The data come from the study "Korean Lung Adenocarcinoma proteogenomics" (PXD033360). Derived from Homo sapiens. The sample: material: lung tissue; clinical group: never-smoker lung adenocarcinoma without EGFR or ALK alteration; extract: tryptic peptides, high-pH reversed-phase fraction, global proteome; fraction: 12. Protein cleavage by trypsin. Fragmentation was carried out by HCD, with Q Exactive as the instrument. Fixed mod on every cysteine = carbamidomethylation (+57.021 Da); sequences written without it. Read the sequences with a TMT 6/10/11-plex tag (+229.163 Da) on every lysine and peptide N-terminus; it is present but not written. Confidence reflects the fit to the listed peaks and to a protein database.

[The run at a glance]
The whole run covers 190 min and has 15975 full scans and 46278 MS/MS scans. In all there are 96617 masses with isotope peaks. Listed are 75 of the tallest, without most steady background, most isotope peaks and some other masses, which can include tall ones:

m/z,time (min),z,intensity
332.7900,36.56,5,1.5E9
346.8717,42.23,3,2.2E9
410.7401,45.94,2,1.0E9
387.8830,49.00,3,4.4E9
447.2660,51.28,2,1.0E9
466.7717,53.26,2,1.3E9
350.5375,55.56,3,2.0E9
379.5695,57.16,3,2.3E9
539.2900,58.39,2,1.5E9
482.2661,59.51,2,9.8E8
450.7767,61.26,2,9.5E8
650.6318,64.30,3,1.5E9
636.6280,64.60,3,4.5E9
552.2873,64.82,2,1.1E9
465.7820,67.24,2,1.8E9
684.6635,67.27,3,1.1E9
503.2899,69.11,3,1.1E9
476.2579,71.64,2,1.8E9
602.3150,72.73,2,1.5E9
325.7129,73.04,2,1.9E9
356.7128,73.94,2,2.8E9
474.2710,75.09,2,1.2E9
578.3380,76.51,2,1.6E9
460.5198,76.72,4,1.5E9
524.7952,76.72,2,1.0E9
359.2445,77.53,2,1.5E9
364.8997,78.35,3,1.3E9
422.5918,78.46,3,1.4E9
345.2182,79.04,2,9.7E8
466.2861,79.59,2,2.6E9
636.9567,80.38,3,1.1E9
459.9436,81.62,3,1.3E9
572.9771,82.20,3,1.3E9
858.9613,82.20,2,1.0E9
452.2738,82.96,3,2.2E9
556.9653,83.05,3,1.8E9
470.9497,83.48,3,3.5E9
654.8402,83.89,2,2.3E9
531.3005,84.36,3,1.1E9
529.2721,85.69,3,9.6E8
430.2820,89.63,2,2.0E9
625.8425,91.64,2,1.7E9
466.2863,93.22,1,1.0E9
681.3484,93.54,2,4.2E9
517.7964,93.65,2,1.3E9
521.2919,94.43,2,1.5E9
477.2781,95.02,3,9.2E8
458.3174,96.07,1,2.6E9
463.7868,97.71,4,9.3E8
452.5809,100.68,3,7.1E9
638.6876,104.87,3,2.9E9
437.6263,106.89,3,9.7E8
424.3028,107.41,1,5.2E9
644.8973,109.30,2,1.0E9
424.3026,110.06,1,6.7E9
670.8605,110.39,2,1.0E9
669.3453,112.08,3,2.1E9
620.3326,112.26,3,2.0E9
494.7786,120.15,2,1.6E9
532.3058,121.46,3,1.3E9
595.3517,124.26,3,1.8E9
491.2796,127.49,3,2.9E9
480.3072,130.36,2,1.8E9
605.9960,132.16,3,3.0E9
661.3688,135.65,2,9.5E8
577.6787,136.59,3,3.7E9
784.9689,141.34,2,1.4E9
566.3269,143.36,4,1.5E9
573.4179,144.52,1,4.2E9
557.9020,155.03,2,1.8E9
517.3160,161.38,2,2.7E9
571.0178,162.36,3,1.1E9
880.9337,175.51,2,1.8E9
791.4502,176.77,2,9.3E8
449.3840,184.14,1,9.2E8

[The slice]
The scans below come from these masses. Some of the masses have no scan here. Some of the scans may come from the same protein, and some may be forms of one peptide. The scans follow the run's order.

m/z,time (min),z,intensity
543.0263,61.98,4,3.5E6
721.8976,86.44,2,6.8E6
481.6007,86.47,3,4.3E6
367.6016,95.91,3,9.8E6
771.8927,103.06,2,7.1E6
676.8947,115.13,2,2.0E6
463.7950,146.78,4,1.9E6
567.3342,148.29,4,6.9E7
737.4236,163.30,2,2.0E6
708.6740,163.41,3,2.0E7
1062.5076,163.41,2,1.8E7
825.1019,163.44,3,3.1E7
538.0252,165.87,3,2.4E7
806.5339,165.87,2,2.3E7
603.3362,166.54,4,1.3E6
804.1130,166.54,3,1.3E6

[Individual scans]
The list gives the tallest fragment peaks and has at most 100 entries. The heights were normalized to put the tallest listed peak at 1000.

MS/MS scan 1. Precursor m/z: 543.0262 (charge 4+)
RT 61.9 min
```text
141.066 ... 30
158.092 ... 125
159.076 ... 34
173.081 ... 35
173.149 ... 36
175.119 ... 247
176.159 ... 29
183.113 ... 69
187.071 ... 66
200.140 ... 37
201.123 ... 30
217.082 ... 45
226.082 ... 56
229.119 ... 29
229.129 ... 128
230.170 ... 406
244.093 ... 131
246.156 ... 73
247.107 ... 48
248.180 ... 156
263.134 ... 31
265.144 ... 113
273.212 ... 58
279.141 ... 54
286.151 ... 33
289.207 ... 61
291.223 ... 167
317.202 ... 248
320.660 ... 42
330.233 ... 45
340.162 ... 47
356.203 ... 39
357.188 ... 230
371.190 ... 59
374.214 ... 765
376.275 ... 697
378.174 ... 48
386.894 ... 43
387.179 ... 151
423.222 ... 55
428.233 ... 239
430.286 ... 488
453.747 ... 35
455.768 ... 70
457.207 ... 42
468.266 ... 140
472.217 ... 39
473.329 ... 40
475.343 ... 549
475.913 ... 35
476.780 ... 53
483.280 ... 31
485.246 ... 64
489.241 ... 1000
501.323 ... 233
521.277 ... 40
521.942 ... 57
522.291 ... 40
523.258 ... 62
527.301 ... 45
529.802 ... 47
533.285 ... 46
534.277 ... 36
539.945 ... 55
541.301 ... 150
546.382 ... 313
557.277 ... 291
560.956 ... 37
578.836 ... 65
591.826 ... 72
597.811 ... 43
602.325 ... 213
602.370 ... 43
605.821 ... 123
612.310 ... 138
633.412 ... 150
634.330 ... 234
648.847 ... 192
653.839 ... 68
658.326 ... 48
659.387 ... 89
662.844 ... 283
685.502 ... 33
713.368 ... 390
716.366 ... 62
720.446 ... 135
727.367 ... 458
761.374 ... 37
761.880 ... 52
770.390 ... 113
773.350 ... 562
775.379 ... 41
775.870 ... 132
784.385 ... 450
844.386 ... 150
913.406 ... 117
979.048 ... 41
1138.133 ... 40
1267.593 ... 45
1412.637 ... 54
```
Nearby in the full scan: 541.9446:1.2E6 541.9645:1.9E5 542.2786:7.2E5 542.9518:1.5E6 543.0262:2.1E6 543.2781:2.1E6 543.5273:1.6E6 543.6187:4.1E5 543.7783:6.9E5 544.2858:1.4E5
First choice: SLATGHREEGGENLDQAR
Match confidence: almost certain, 99%
From: Annexin A6 (ANXA6, P08133)
Assignments:
175.119,y1
246.156,y2
374.214,y3
489.241,y4
602.325,y5
716.366,y6
317.202,b1
430.286,b2
501.323,b3
602.370,b4
659.387,b5
476.780,b7^2
541.301,b8^2
605.821,b9^2
634.330,b10^2
423.222,b10^3
662.844,b11^2
727.367,b12^2
485.246,b12^3
784.385,b13^2
523.258,b13^3
560.956,b14^3
158.092,y1-17
229.129,y2-17
356.203,y3-18
357.188,y3-17
472.217,y4-17
468.266,b7-17^2
653.839,b11-18^2
775.379,b13-18^2
775.870,b13-17^2
289.207,a1
473.329,a3
141.066,int TG-18
159.076,int TG
187.071,int EG
201.123,int LD-28
226.082,int EN-18
229.119,int LD
244.093,int EN
286.151,int RE
230.170,intact tag

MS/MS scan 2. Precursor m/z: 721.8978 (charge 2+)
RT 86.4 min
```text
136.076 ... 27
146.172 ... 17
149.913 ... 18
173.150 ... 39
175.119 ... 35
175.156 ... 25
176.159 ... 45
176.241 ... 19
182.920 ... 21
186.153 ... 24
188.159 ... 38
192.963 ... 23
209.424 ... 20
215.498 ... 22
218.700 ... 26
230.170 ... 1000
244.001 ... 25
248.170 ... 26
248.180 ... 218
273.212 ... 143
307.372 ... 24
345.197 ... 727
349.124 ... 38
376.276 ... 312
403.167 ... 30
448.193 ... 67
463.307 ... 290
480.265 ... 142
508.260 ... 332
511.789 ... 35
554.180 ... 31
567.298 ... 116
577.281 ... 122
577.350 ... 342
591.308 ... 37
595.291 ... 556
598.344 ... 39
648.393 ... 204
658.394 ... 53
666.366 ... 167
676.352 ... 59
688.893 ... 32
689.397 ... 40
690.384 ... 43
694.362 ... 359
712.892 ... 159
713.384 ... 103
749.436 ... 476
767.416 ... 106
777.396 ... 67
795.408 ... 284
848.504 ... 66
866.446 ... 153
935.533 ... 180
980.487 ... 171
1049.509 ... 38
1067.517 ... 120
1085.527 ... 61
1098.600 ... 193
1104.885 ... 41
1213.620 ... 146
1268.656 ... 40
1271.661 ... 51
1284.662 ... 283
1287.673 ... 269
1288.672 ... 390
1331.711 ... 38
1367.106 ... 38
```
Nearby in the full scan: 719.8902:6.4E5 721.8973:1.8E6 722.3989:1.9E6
First choice: DYSVTANSK
Match confidence: almost certain, 99%
From: L-lactate dehydrogenase B chain (LDHB, P07195)
Assignments:
376.276,y1
463.307,y2
577.350,y3
648.393,y4
749.436,y5
848.504,y6
935.533,y7
1098.600,y8
345.197,b1
508.260,b2
595.291,b3
694.362,b4
795.408,b5
866.446,b6
980.487,b7
1067.517,b8
577.281,b3-18
676.352,b4-18
777.396,b5-18
1049.509,b8-18
480.265,a2
567.298,a3
666.366,a4
767.416,a5
712.892,prec-18^2
713.384,prec-17^2
136.076,Y immonium
230.170,intact tag

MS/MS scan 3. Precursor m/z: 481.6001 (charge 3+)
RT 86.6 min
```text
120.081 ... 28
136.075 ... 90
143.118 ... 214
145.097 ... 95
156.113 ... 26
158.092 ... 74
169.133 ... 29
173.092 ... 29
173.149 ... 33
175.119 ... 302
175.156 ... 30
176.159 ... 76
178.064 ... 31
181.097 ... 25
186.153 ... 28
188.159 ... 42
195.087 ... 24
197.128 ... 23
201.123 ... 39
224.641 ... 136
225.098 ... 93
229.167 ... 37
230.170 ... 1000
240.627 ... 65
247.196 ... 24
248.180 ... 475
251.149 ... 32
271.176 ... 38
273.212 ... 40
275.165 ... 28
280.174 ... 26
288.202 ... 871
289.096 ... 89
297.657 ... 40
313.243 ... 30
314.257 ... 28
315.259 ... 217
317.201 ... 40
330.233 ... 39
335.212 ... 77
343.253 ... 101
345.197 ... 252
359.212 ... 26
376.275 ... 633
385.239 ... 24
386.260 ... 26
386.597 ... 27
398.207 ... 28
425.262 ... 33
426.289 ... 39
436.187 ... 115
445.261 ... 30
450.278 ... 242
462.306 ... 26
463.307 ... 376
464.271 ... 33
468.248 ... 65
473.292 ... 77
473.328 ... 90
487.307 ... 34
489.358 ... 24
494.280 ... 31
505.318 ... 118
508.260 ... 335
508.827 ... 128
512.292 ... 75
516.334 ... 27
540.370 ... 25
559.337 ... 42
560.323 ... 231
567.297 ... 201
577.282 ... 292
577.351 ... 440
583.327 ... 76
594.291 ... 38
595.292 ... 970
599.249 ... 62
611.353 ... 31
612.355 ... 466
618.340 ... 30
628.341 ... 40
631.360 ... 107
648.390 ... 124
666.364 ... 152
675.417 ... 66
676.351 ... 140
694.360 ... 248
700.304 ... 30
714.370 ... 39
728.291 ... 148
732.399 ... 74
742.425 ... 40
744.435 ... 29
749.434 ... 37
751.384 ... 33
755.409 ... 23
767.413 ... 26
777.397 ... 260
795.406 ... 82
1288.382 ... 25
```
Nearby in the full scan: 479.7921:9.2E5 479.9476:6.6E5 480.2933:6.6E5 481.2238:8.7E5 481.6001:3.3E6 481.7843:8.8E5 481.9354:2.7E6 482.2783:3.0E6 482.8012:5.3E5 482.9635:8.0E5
Same neutral mass as scan 2, at another charge and at about the same time. The peaks in common include scan 2's b3, b4, b5, y1, y2, y3, y4 and y5.
First choice: DYSVTANSK
Match confidence: almost certain, 99%
From: L-lactate dehydrogenase B chain (LDHB, P07195)
Assignments:
376.275,y1
463.307,y2
577.351,y3
648.390,y4
749.434,y5
345.197,b1
508.260,b2
595.292,b3
694.360,b4
795.406,b5
559.337,y3-18
560.323,y3-17
280.174,y3-18^2
631.360,y4-17
577.282,b3-18
676.351,b4-18
777.397,b5-18
317.201,a1
567.297,a3
666.364,a4
767.413,a5
145.097,int TA-28
173.092,int TA
201.123,int VT
136.075,Y immonium
230.170,intact tag

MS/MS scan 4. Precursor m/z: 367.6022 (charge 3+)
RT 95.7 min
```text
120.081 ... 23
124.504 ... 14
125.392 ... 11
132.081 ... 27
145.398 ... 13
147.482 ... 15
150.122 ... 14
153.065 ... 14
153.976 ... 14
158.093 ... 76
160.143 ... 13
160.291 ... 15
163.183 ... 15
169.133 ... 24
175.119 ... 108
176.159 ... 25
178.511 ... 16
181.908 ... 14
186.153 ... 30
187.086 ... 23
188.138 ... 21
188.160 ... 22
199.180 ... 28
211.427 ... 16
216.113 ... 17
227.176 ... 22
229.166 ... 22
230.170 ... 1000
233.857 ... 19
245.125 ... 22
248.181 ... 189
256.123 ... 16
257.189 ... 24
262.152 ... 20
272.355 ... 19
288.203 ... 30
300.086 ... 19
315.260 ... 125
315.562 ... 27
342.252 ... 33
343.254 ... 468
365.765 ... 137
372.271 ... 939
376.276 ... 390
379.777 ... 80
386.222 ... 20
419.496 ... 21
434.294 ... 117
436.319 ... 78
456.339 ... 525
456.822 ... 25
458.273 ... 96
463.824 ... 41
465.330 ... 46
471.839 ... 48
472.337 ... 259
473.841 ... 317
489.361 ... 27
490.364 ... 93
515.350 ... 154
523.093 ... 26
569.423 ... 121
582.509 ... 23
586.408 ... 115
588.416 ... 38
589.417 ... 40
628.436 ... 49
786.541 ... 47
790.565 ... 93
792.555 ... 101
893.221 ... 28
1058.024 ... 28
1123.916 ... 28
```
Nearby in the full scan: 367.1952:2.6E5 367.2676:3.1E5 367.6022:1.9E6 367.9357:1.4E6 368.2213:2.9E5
First choice: unknown

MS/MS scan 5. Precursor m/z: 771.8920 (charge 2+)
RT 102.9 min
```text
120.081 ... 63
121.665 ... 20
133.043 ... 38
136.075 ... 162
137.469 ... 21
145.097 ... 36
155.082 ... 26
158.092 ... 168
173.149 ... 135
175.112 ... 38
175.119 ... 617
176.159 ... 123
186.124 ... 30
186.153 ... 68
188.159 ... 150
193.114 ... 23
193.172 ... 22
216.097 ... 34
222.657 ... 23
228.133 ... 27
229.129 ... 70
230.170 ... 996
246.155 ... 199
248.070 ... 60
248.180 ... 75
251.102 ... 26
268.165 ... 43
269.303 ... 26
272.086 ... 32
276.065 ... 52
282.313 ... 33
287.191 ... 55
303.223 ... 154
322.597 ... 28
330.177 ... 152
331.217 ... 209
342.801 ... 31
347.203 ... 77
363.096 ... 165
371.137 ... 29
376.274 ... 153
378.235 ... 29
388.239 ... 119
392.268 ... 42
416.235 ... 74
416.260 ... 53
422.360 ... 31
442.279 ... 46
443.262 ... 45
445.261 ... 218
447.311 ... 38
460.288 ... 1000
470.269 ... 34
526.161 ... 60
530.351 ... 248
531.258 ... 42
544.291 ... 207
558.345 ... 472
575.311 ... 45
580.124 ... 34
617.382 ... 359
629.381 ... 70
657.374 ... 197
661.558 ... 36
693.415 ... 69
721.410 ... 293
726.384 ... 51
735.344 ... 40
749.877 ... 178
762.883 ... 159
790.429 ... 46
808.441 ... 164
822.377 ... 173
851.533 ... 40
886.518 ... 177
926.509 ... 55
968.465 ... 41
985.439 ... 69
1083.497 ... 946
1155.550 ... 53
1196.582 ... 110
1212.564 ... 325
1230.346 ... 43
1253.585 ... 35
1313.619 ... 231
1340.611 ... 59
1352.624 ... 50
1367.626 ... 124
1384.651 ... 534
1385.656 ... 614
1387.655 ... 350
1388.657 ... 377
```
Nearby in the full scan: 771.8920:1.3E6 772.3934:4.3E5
First choice: TGGLYSCDITAR
Match confidence: almost certain, 99%
From: Integrin alpha-6 (ITGA6, P23229)
Assignments:
175.119,y1
246.155,y2
347.203,y3
460.288,y4
575.311,y5
735.344,y6
822.377,y7
985.439,y8
1155.550,y10
1212.564,y11
331.217,b1
388.239,b2
445.261,b3
558.345,b4
721.410,b5
808.441,b6
968.465,b7
1083.497,b8
1196.582,b9
158.092,y1-17
229.129,y2-17
330.177,y3-17
442.279,y4-18
443.262,y4-17
790.429,b6-18
303.223,a1
530.351,a4
693.415,a5
762.883,prec-18^2
228.133,int GGL
248.070,int SC
251.102,int YS
276.065,int CD
363.096,int SCD
526.161,int YSCD
133.043,C(cam) immonium
136.075,Y immonium
230.170,intact tag

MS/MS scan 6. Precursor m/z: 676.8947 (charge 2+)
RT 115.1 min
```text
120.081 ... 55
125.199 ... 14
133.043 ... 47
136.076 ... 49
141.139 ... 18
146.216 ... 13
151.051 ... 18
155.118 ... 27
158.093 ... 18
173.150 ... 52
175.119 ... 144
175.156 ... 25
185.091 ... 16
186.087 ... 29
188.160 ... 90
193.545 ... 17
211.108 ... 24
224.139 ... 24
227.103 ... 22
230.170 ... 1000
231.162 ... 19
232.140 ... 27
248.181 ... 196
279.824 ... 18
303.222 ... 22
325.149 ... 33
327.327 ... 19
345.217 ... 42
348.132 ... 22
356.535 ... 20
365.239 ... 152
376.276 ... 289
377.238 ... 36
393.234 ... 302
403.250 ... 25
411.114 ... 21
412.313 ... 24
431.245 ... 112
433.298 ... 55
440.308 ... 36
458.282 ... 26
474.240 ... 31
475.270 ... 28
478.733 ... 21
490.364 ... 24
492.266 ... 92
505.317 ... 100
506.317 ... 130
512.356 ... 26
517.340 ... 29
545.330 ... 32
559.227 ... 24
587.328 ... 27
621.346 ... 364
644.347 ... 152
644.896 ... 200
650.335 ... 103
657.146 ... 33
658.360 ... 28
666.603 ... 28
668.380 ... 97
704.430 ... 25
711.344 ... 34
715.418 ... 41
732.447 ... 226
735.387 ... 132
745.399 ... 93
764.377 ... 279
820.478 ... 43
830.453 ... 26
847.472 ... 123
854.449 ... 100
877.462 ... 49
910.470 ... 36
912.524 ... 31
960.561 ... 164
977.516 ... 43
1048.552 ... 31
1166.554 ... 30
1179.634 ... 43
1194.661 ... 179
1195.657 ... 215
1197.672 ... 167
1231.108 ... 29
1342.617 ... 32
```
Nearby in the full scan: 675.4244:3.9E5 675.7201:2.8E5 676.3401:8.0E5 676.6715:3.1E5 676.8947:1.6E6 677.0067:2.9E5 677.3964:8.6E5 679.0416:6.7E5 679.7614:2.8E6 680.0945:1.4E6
First choice: YIDNLEK
Match confidence: almost certain, 99%
From: Integrin alpha-6 (ITGA6, P23229)
Assignments:
376.276,y1
505.317,y2
732.447,y4
847.472,y5
960.561,y6
393.234,b1
506.317,b2
621.346,b3
735.387,b4
977.516,b6
715.418,y4-17
365.239,a1
668.380,prec-17^2
136.076,Y immonium
230.170,intact tag

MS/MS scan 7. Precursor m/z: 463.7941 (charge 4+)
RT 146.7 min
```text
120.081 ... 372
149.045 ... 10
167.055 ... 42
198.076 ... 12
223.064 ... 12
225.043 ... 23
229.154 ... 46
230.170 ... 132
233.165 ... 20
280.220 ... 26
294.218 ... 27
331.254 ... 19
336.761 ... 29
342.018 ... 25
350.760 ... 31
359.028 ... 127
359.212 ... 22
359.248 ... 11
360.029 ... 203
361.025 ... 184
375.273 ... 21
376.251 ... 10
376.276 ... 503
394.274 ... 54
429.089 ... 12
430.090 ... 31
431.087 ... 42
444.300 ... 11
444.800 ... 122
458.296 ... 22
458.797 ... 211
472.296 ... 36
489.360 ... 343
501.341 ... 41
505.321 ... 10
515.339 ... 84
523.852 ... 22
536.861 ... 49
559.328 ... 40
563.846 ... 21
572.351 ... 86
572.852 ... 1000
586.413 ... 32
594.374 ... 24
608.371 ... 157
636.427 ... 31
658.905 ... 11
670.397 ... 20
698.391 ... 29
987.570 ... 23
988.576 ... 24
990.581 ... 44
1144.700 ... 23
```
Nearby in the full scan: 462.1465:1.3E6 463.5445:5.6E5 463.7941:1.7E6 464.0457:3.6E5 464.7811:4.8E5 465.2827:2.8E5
First choice: KISELDAFLK isolated at M+1
Match confidence: almost certain, 99%
From: Proteasome activator complex subunit 1 (PSME1, Q06323)
Assignments:
376.276,y1
489.360,y2
636.427,y3
294.218,b1^2
350.760,b2^2
394.274,b3^2
458.797,b4^2
515.339,b5^2
1144.700,b6
572.852,b6^2
608.371,b7^2
359.248,y1-17
563.846,b6-18^2
120.081,F immonium
230.170,intact tag

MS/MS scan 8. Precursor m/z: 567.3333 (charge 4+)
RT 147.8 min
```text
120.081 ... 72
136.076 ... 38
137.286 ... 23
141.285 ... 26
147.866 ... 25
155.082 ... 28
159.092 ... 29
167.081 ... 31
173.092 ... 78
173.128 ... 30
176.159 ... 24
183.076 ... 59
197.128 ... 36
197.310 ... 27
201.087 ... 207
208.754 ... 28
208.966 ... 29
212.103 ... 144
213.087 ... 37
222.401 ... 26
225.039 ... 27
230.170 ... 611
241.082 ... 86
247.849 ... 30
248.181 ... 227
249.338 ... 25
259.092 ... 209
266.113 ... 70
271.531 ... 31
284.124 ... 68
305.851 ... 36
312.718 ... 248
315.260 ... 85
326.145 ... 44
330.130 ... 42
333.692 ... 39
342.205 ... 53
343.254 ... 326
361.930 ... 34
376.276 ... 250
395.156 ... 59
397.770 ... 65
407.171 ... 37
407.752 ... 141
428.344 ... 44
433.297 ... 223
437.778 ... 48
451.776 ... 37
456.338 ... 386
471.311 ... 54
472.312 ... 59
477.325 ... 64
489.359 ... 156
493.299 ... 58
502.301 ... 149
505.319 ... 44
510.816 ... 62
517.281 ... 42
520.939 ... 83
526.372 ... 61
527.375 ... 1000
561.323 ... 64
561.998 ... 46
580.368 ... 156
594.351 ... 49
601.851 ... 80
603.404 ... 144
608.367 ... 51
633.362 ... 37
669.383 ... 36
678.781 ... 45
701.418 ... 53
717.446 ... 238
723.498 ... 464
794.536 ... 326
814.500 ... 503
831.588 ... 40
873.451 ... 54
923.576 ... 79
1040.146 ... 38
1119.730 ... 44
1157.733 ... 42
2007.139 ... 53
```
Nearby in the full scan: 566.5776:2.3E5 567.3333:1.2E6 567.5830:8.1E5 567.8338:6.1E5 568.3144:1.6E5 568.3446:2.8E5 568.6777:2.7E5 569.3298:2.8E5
First choice: LIAPVAEEEATVPNNKI
Match confidence: almost certain, 99%
From: L-lactate dehydrogenase B chain (LDHB, P07195)
Assignments:
489.359,y2
603.404,y3
717.446,y4
814.500,y5
407.752,y5^2
343.254,b1
456.338,b2
527.375,b3
723.498,b5
794.536,b6
923.576,b7
315.260,a1
428.344,a2
155.082,int AT-18
173.092,int AT
183.076,int AE-18
197.128,int PV
201.087,int AE
212.103,int PN
241.082,int EE-18
259.092,int EE
326.145,int PNN
330.130,int AEE
230.170,intact tag

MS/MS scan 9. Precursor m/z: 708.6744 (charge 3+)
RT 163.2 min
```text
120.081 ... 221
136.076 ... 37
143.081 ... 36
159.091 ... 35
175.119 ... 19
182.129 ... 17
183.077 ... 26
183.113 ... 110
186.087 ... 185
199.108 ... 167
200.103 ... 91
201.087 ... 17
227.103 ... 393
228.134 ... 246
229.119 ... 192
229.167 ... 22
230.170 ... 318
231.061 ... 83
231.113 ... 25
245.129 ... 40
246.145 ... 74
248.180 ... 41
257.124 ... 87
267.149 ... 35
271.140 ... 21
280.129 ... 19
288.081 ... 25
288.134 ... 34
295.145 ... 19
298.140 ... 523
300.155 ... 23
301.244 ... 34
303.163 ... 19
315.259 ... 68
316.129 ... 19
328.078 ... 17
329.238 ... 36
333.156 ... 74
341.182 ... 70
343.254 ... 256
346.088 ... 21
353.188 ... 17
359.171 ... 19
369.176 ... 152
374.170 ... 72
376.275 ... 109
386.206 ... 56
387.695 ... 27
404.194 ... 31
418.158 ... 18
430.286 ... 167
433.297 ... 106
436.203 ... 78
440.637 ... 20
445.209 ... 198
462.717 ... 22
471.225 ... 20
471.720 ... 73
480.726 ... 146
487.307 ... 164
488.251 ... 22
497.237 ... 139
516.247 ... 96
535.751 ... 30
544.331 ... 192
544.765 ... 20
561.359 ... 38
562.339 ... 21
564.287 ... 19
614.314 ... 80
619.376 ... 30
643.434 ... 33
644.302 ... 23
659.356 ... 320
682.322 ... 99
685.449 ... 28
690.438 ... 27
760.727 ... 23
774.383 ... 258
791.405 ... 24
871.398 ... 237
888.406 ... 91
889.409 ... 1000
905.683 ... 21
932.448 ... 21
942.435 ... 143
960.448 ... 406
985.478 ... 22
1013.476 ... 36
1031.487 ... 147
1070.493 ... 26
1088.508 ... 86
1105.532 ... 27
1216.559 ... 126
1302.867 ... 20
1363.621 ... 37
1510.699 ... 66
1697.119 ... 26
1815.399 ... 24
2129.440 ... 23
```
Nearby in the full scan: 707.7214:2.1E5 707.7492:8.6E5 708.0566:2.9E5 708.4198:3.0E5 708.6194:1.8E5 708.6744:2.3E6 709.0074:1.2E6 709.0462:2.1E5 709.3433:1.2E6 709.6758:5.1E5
First choice: LSGGDDDAAGQFFPEAAQV
Match confidence: almost certain, 99%
From: Annexin A6 (ANXA6, P08133)
Assignments:
246.145,y2
614.314,y6
343.254,b1
430.286,b2
487.307,b3
544.331,b4
659.356,b5
774.383,b6
889.409,b7
960.448,b8
1031.487,b9
1088.508,b10
1216.559,b11
1363.621,b12
1510.699,b13
228.134,y2-18
229.119,y2-17
300.155,y3-17
871.398,b7-18
942.435,b8-18
1013.476,b9-18
1070.493,b10-18
315.259,a1
932.448,a8
143.081,int AA
183.077,int EA-18
186.087,int GQ
199.108,int PE-28
200.103,int AQ
201.087,int EA
227.103,int PE
231.061,int DD
245.129,int FP
257.124,int AGQ
267.149,int FF-28
271.140,int AAQ
280.129,int PEA-18
288.081,int GDD
295.145,int FF
298.140,int PEA
333.156,int GQF
346.088,int DDD
369.176,int PEAA
374.170,int FPE
404.194,int AGQF
445.209,int FPEA
497.237,int PEAAQ
120.081,F immonium
230.170,intact tag

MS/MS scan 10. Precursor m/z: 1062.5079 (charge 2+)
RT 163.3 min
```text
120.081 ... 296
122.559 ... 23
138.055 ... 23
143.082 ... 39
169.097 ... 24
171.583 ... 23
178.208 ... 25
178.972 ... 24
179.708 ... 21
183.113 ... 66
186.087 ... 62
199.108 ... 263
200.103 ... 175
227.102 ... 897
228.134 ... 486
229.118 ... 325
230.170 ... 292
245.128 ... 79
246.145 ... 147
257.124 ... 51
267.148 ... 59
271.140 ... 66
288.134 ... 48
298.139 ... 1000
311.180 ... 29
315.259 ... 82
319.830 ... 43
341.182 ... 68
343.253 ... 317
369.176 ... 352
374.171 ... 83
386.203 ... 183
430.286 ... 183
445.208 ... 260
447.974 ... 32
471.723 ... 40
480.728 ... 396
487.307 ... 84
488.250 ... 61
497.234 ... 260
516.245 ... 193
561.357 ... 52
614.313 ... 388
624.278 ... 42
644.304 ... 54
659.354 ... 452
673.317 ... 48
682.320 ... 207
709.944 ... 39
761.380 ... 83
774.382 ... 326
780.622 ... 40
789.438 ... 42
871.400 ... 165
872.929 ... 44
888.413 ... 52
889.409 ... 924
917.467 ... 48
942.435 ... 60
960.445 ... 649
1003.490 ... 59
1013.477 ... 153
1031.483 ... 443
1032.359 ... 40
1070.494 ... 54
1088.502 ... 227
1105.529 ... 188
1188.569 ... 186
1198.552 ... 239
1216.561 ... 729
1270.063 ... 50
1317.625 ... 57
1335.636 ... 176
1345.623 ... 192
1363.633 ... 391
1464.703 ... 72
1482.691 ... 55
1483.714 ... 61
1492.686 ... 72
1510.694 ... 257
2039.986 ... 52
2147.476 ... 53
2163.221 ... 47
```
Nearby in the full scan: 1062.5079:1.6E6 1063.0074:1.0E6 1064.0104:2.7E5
The same neutral mass as scan 9, in a different charge state and at about the same time. The peaks in common include that scan's b8, b9, b10, b11, b12, b13, y2 and y6.
First choice: LSGGDDDAAGQFFPEAAQV
Match confidence: almost certain, 99%
From: Annexin A6 (ANXA6, P08133)
Assignments:
246.145,y2
614.313,y6
761.380,y7
343.253,b1
430.286,b2
487.307,b3
659.354,b5
774.382,b6
889.409,b7
960.445,b8
1031.483,b9
1088.502,b10
1216.561,b11
1363.633,b12
1510.694,b13
228.134,y2-18
229.118,y2-17
871.400,b7-18
942.435,b8-18
1013.477,b9-18
1070.494,b10-18
1198.552,b11-18
1345.623,b12-18
1492.686,b13-18
315.259,a1
1003.490,a9
1188.569,a11
1335.636,a12
143.082,int AA
186.087,int GQ
199.108,int PE-28
200.103,int AQ
227.102,int PE
245.128,int FP
257.124,int AGQ
271.140,int AAQ
298.139,int PEA
369.176,int PEAA
374.171,int FPE
445.208,int FPEA
497.234,int PEAAQ
120.081,F immonium
230.170,intact tag

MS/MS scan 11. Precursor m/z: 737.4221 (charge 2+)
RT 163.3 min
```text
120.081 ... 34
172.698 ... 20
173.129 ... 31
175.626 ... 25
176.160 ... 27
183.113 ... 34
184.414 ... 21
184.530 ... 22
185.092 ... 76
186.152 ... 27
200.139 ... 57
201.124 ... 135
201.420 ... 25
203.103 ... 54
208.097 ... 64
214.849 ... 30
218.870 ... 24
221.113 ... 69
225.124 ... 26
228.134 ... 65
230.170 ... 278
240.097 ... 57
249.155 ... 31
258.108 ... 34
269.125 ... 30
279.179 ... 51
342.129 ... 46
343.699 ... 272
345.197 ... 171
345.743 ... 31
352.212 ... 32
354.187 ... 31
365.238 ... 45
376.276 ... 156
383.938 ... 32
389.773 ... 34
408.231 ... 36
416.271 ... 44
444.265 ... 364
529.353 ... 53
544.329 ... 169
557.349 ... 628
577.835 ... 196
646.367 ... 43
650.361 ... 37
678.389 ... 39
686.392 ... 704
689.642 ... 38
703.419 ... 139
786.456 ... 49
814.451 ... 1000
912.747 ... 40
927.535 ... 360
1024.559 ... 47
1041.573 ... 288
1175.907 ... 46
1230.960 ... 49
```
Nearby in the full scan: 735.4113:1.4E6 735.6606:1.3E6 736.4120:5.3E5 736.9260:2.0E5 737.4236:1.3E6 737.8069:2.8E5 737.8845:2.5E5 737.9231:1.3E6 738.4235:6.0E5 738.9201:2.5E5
First choice: DVIEQLNLVTT
Match confidence: almost certain, 99%
From: Proteasome activator complex subunit 1 (PSME1, Q06323)
Assignments:
221.113,y2
345.197,b1
444.265,b2
557.349,b3
686.392,b4
814.451,b5
927.535,b6
1041.573,b7
203.103,y2-18
1024.559,b7-17
416.271,a2
529.353,a3
786.456,a5
173.129,int VT-28
183.113,int VT-18
200.139,int LN-28
201.124,int VT
228.134,int LN
240.097,int EQ-18
258.108,int EQ
230.170,intact tag

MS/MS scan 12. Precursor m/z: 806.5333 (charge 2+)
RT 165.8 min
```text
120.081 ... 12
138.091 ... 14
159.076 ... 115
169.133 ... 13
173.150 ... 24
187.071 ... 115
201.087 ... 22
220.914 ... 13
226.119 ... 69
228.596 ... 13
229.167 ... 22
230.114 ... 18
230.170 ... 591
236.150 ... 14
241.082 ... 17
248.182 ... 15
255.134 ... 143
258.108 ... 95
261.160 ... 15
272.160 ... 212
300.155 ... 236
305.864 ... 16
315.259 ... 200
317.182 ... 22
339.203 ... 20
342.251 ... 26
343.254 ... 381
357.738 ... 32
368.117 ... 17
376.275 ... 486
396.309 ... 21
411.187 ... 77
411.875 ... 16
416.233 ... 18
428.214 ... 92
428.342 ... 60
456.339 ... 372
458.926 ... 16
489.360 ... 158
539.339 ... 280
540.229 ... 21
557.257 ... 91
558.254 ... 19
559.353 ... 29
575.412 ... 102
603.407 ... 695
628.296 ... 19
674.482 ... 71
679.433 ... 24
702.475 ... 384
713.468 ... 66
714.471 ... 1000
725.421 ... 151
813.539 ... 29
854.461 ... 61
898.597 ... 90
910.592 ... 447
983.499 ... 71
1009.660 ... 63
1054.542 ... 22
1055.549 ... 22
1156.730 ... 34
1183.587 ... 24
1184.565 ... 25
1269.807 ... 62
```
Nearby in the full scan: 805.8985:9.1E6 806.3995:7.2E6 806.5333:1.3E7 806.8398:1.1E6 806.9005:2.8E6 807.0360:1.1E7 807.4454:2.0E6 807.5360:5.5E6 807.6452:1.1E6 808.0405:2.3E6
First choice: IIFVPVPQLK
Match confidence: almost certain, 99%
From: Small ribosomal subunit protein eS7 (RPS7, P62081)
Assignments:
376.275,y1
489.360,y2
714.471,y4
813.539,y5
910.592,y6
1009.660,y7
1156.730,y8
1269.807,y9
343.254,b1
456.339,b2
603.407,b3
702.475,b4
898.597,b6
315.259,a1
428.342,a2
575.412,a3
674.482,a4
226.119,int PQ
261.160,int IF
339.203,int PQL
120.081,F immonium
230.170,intact tag

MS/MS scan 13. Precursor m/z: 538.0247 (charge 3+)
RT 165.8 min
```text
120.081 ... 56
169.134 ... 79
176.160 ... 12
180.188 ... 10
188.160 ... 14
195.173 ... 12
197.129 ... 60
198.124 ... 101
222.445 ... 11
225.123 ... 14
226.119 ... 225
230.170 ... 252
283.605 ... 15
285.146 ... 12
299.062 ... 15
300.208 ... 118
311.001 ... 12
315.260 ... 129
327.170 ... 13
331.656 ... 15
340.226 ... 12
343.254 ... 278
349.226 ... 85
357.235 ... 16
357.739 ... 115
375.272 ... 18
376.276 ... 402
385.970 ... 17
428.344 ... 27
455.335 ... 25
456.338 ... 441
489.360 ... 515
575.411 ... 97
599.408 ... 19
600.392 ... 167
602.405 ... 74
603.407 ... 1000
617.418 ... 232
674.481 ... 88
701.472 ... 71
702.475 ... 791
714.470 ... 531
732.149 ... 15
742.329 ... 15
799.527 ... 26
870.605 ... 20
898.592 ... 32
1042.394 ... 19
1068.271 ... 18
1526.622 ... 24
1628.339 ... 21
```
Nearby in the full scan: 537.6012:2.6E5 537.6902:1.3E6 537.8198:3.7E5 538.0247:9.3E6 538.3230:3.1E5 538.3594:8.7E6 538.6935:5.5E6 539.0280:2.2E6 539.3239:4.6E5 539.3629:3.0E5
Same neutral mass as scan 12, at another charge and at about the same time. The peaks in common include that scan's b1, b2, b3, b4, b6, y1, y2 and y4.
First choice: IIFVPVPQLK
Match confidence: almost certain, 99%
From: Small ribosomal subunit protein eS7 (RPS7, P62081)
Assignments:
376.276,y1
489.360,y2
617.418,y3
714.470,y4
357.739,y4^2
343.254,b1
456.338,b2
603.407,b3
702.475,b4
799.527,b5
898.592,b6
599.408,y3-18
600.392,y3-17
349.226,y4-17^2
315.260,a1
428.344,a2
575.411,a3
674.481,a4
870.605,a6
169.134,int VP-28
197.129,int VP
198.124,int PQ-28
226.119,int PQ
120.081,F immonium
230.170,intact tag

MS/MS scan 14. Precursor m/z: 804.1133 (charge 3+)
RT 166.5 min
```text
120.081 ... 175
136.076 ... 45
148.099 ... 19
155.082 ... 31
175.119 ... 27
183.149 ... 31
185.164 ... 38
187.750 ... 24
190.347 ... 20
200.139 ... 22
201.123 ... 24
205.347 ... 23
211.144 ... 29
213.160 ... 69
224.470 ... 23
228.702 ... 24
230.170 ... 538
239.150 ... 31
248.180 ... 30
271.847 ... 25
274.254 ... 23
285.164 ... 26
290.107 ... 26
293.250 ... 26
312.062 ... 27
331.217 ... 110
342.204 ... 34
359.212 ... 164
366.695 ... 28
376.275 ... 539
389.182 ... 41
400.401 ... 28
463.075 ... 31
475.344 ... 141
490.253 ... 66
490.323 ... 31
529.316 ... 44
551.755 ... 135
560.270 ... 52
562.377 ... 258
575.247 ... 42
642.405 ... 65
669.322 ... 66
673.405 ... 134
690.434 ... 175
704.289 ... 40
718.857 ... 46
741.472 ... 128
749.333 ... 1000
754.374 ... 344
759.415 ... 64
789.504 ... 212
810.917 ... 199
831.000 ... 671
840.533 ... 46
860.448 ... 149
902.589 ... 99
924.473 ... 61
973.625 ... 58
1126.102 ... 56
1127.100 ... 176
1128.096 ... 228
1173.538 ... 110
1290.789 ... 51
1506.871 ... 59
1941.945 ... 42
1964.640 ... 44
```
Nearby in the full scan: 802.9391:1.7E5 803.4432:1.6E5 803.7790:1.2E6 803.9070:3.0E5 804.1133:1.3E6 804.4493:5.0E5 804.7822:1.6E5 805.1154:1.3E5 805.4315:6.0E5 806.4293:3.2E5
First choice: EMSGDVRDAFVAIVQSVK isolated at M+1
Match confidence: almost certain, 99%
From: Annexin A6 (ANXA6, P08133)
Assignments:
376.275,y1
475.344,y2
562.377,y3
690.434,y4
789.504,y5
902.589,y6
973.625,y7
1290.789,y10
831.000,y13^2
359.212,b1
490.253,b2
749.333,b5
560.270,b8^2
669.322,b10^2
718.857,b11^2
754.374,b12^2
810.917,b13^2
860.448,b14^2
924.473,b15^2
673.405,y4-17
551.755,b8-17^2
1173.538,b9-17
331.217,a1
185.164,int IV-28
213.160,int IV
120.081,F immonium
230.170,intact tag

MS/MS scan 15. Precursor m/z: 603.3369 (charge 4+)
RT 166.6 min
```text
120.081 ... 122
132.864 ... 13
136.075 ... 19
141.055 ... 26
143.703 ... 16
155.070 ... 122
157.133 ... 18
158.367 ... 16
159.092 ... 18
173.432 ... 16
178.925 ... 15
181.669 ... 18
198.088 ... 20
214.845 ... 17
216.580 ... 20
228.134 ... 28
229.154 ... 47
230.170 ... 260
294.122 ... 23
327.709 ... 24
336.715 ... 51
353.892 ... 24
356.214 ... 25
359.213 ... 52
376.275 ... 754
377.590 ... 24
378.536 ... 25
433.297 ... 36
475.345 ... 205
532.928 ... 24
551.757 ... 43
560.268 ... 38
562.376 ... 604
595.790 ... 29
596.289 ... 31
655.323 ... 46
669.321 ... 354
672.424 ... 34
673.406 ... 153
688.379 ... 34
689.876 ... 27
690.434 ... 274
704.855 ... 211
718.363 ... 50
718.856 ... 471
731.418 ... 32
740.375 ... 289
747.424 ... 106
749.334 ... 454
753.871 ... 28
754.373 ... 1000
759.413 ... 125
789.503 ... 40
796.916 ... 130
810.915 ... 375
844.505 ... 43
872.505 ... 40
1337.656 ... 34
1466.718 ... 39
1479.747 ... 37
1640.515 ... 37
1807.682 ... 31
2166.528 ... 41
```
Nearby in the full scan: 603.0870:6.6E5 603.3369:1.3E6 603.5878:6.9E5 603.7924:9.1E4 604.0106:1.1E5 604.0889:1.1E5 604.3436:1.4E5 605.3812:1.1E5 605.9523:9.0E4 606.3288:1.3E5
First choice: EMSGDVRDAFVAIVQSVK isolated at M+1
Match confidence: almost certain, 99%
From: Annexin A6 (ANXA6, P08133)
Assignments:
376.275,y1
475.345,y2
562.376,y3
690.434,y4
789.503,y5
359.213,b1
749.334,b5
560.268,b8^2
595.790,b9^2
669.321,b10^2
718.856,b11^2
754.373,b12^2
810.915,b13^2
672.424,y4-18
673.406,y4-17
336.715,y4-18^2
551.757,b8-17^2
228.134,int VQ
120.081,F immonium
230.170,intact tag
596.289,b9^2 M+1

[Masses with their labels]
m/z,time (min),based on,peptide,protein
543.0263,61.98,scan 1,SLATGHREEGGENLDQAR,ANXA6
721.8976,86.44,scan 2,DYSVTANSK,LDHB
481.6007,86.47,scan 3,DYSVTANSK,LDHB
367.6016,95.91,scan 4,unknown,-
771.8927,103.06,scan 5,TGGLYSCDITAR,ITGA6
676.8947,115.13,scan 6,YIDNLEK,ITGA6
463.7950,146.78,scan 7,KISELDAFLK isolated at M+1,PSME1
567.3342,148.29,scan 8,LIAPVAEEEATVPNNKI,LDHB
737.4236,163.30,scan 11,DVIEQLNLVTT,PSME1
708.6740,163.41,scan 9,LSGGDDDAAGQFFPEAAQV,ANXA6
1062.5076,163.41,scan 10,LSGGDDDAAGQFFPEAAQV,ANXA6
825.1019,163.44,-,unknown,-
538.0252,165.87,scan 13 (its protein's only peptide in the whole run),IIFVPVPQLK,RPS7 (rests on one peptide)
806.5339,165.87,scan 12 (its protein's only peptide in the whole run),IIFVPVPQLK,RPS7 (rests on one peptide)
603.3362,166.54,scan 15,EMSGDVRDAFVAIVQSVK isolated at M+1,ANXA6
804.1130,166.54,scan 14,EMSGDVRDAFVAIVQSVK isolated at M+1,ANXA6

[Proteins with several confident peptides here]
- Scans 1, 9, 10, 14 and 15: 3 peptides of Annexin A6 (ANXA6, P08133). These scans cover residues 320-338, 503-520 and 581-598 of its 673 residues.
- Scans 2, 3 and 8: 2 peptides of L-lactate dehydrogenase B chain (LDHB, P07195). These scans cover residues 8-24 and 83-91 of its 334 residues.
- Scans 5 and 6: 2 peptides of Integrin alpha-6 (ITGA6, P23229). These scans cover residues 80-91 and 1110-1116 of its 1130 residues.
- Scans 7 and 11: 2 peptides of Proteasome activator complex subunit 1 (PSME1, Q06323). These scans cover residues 36-45 and 123-133 of its 249 residues.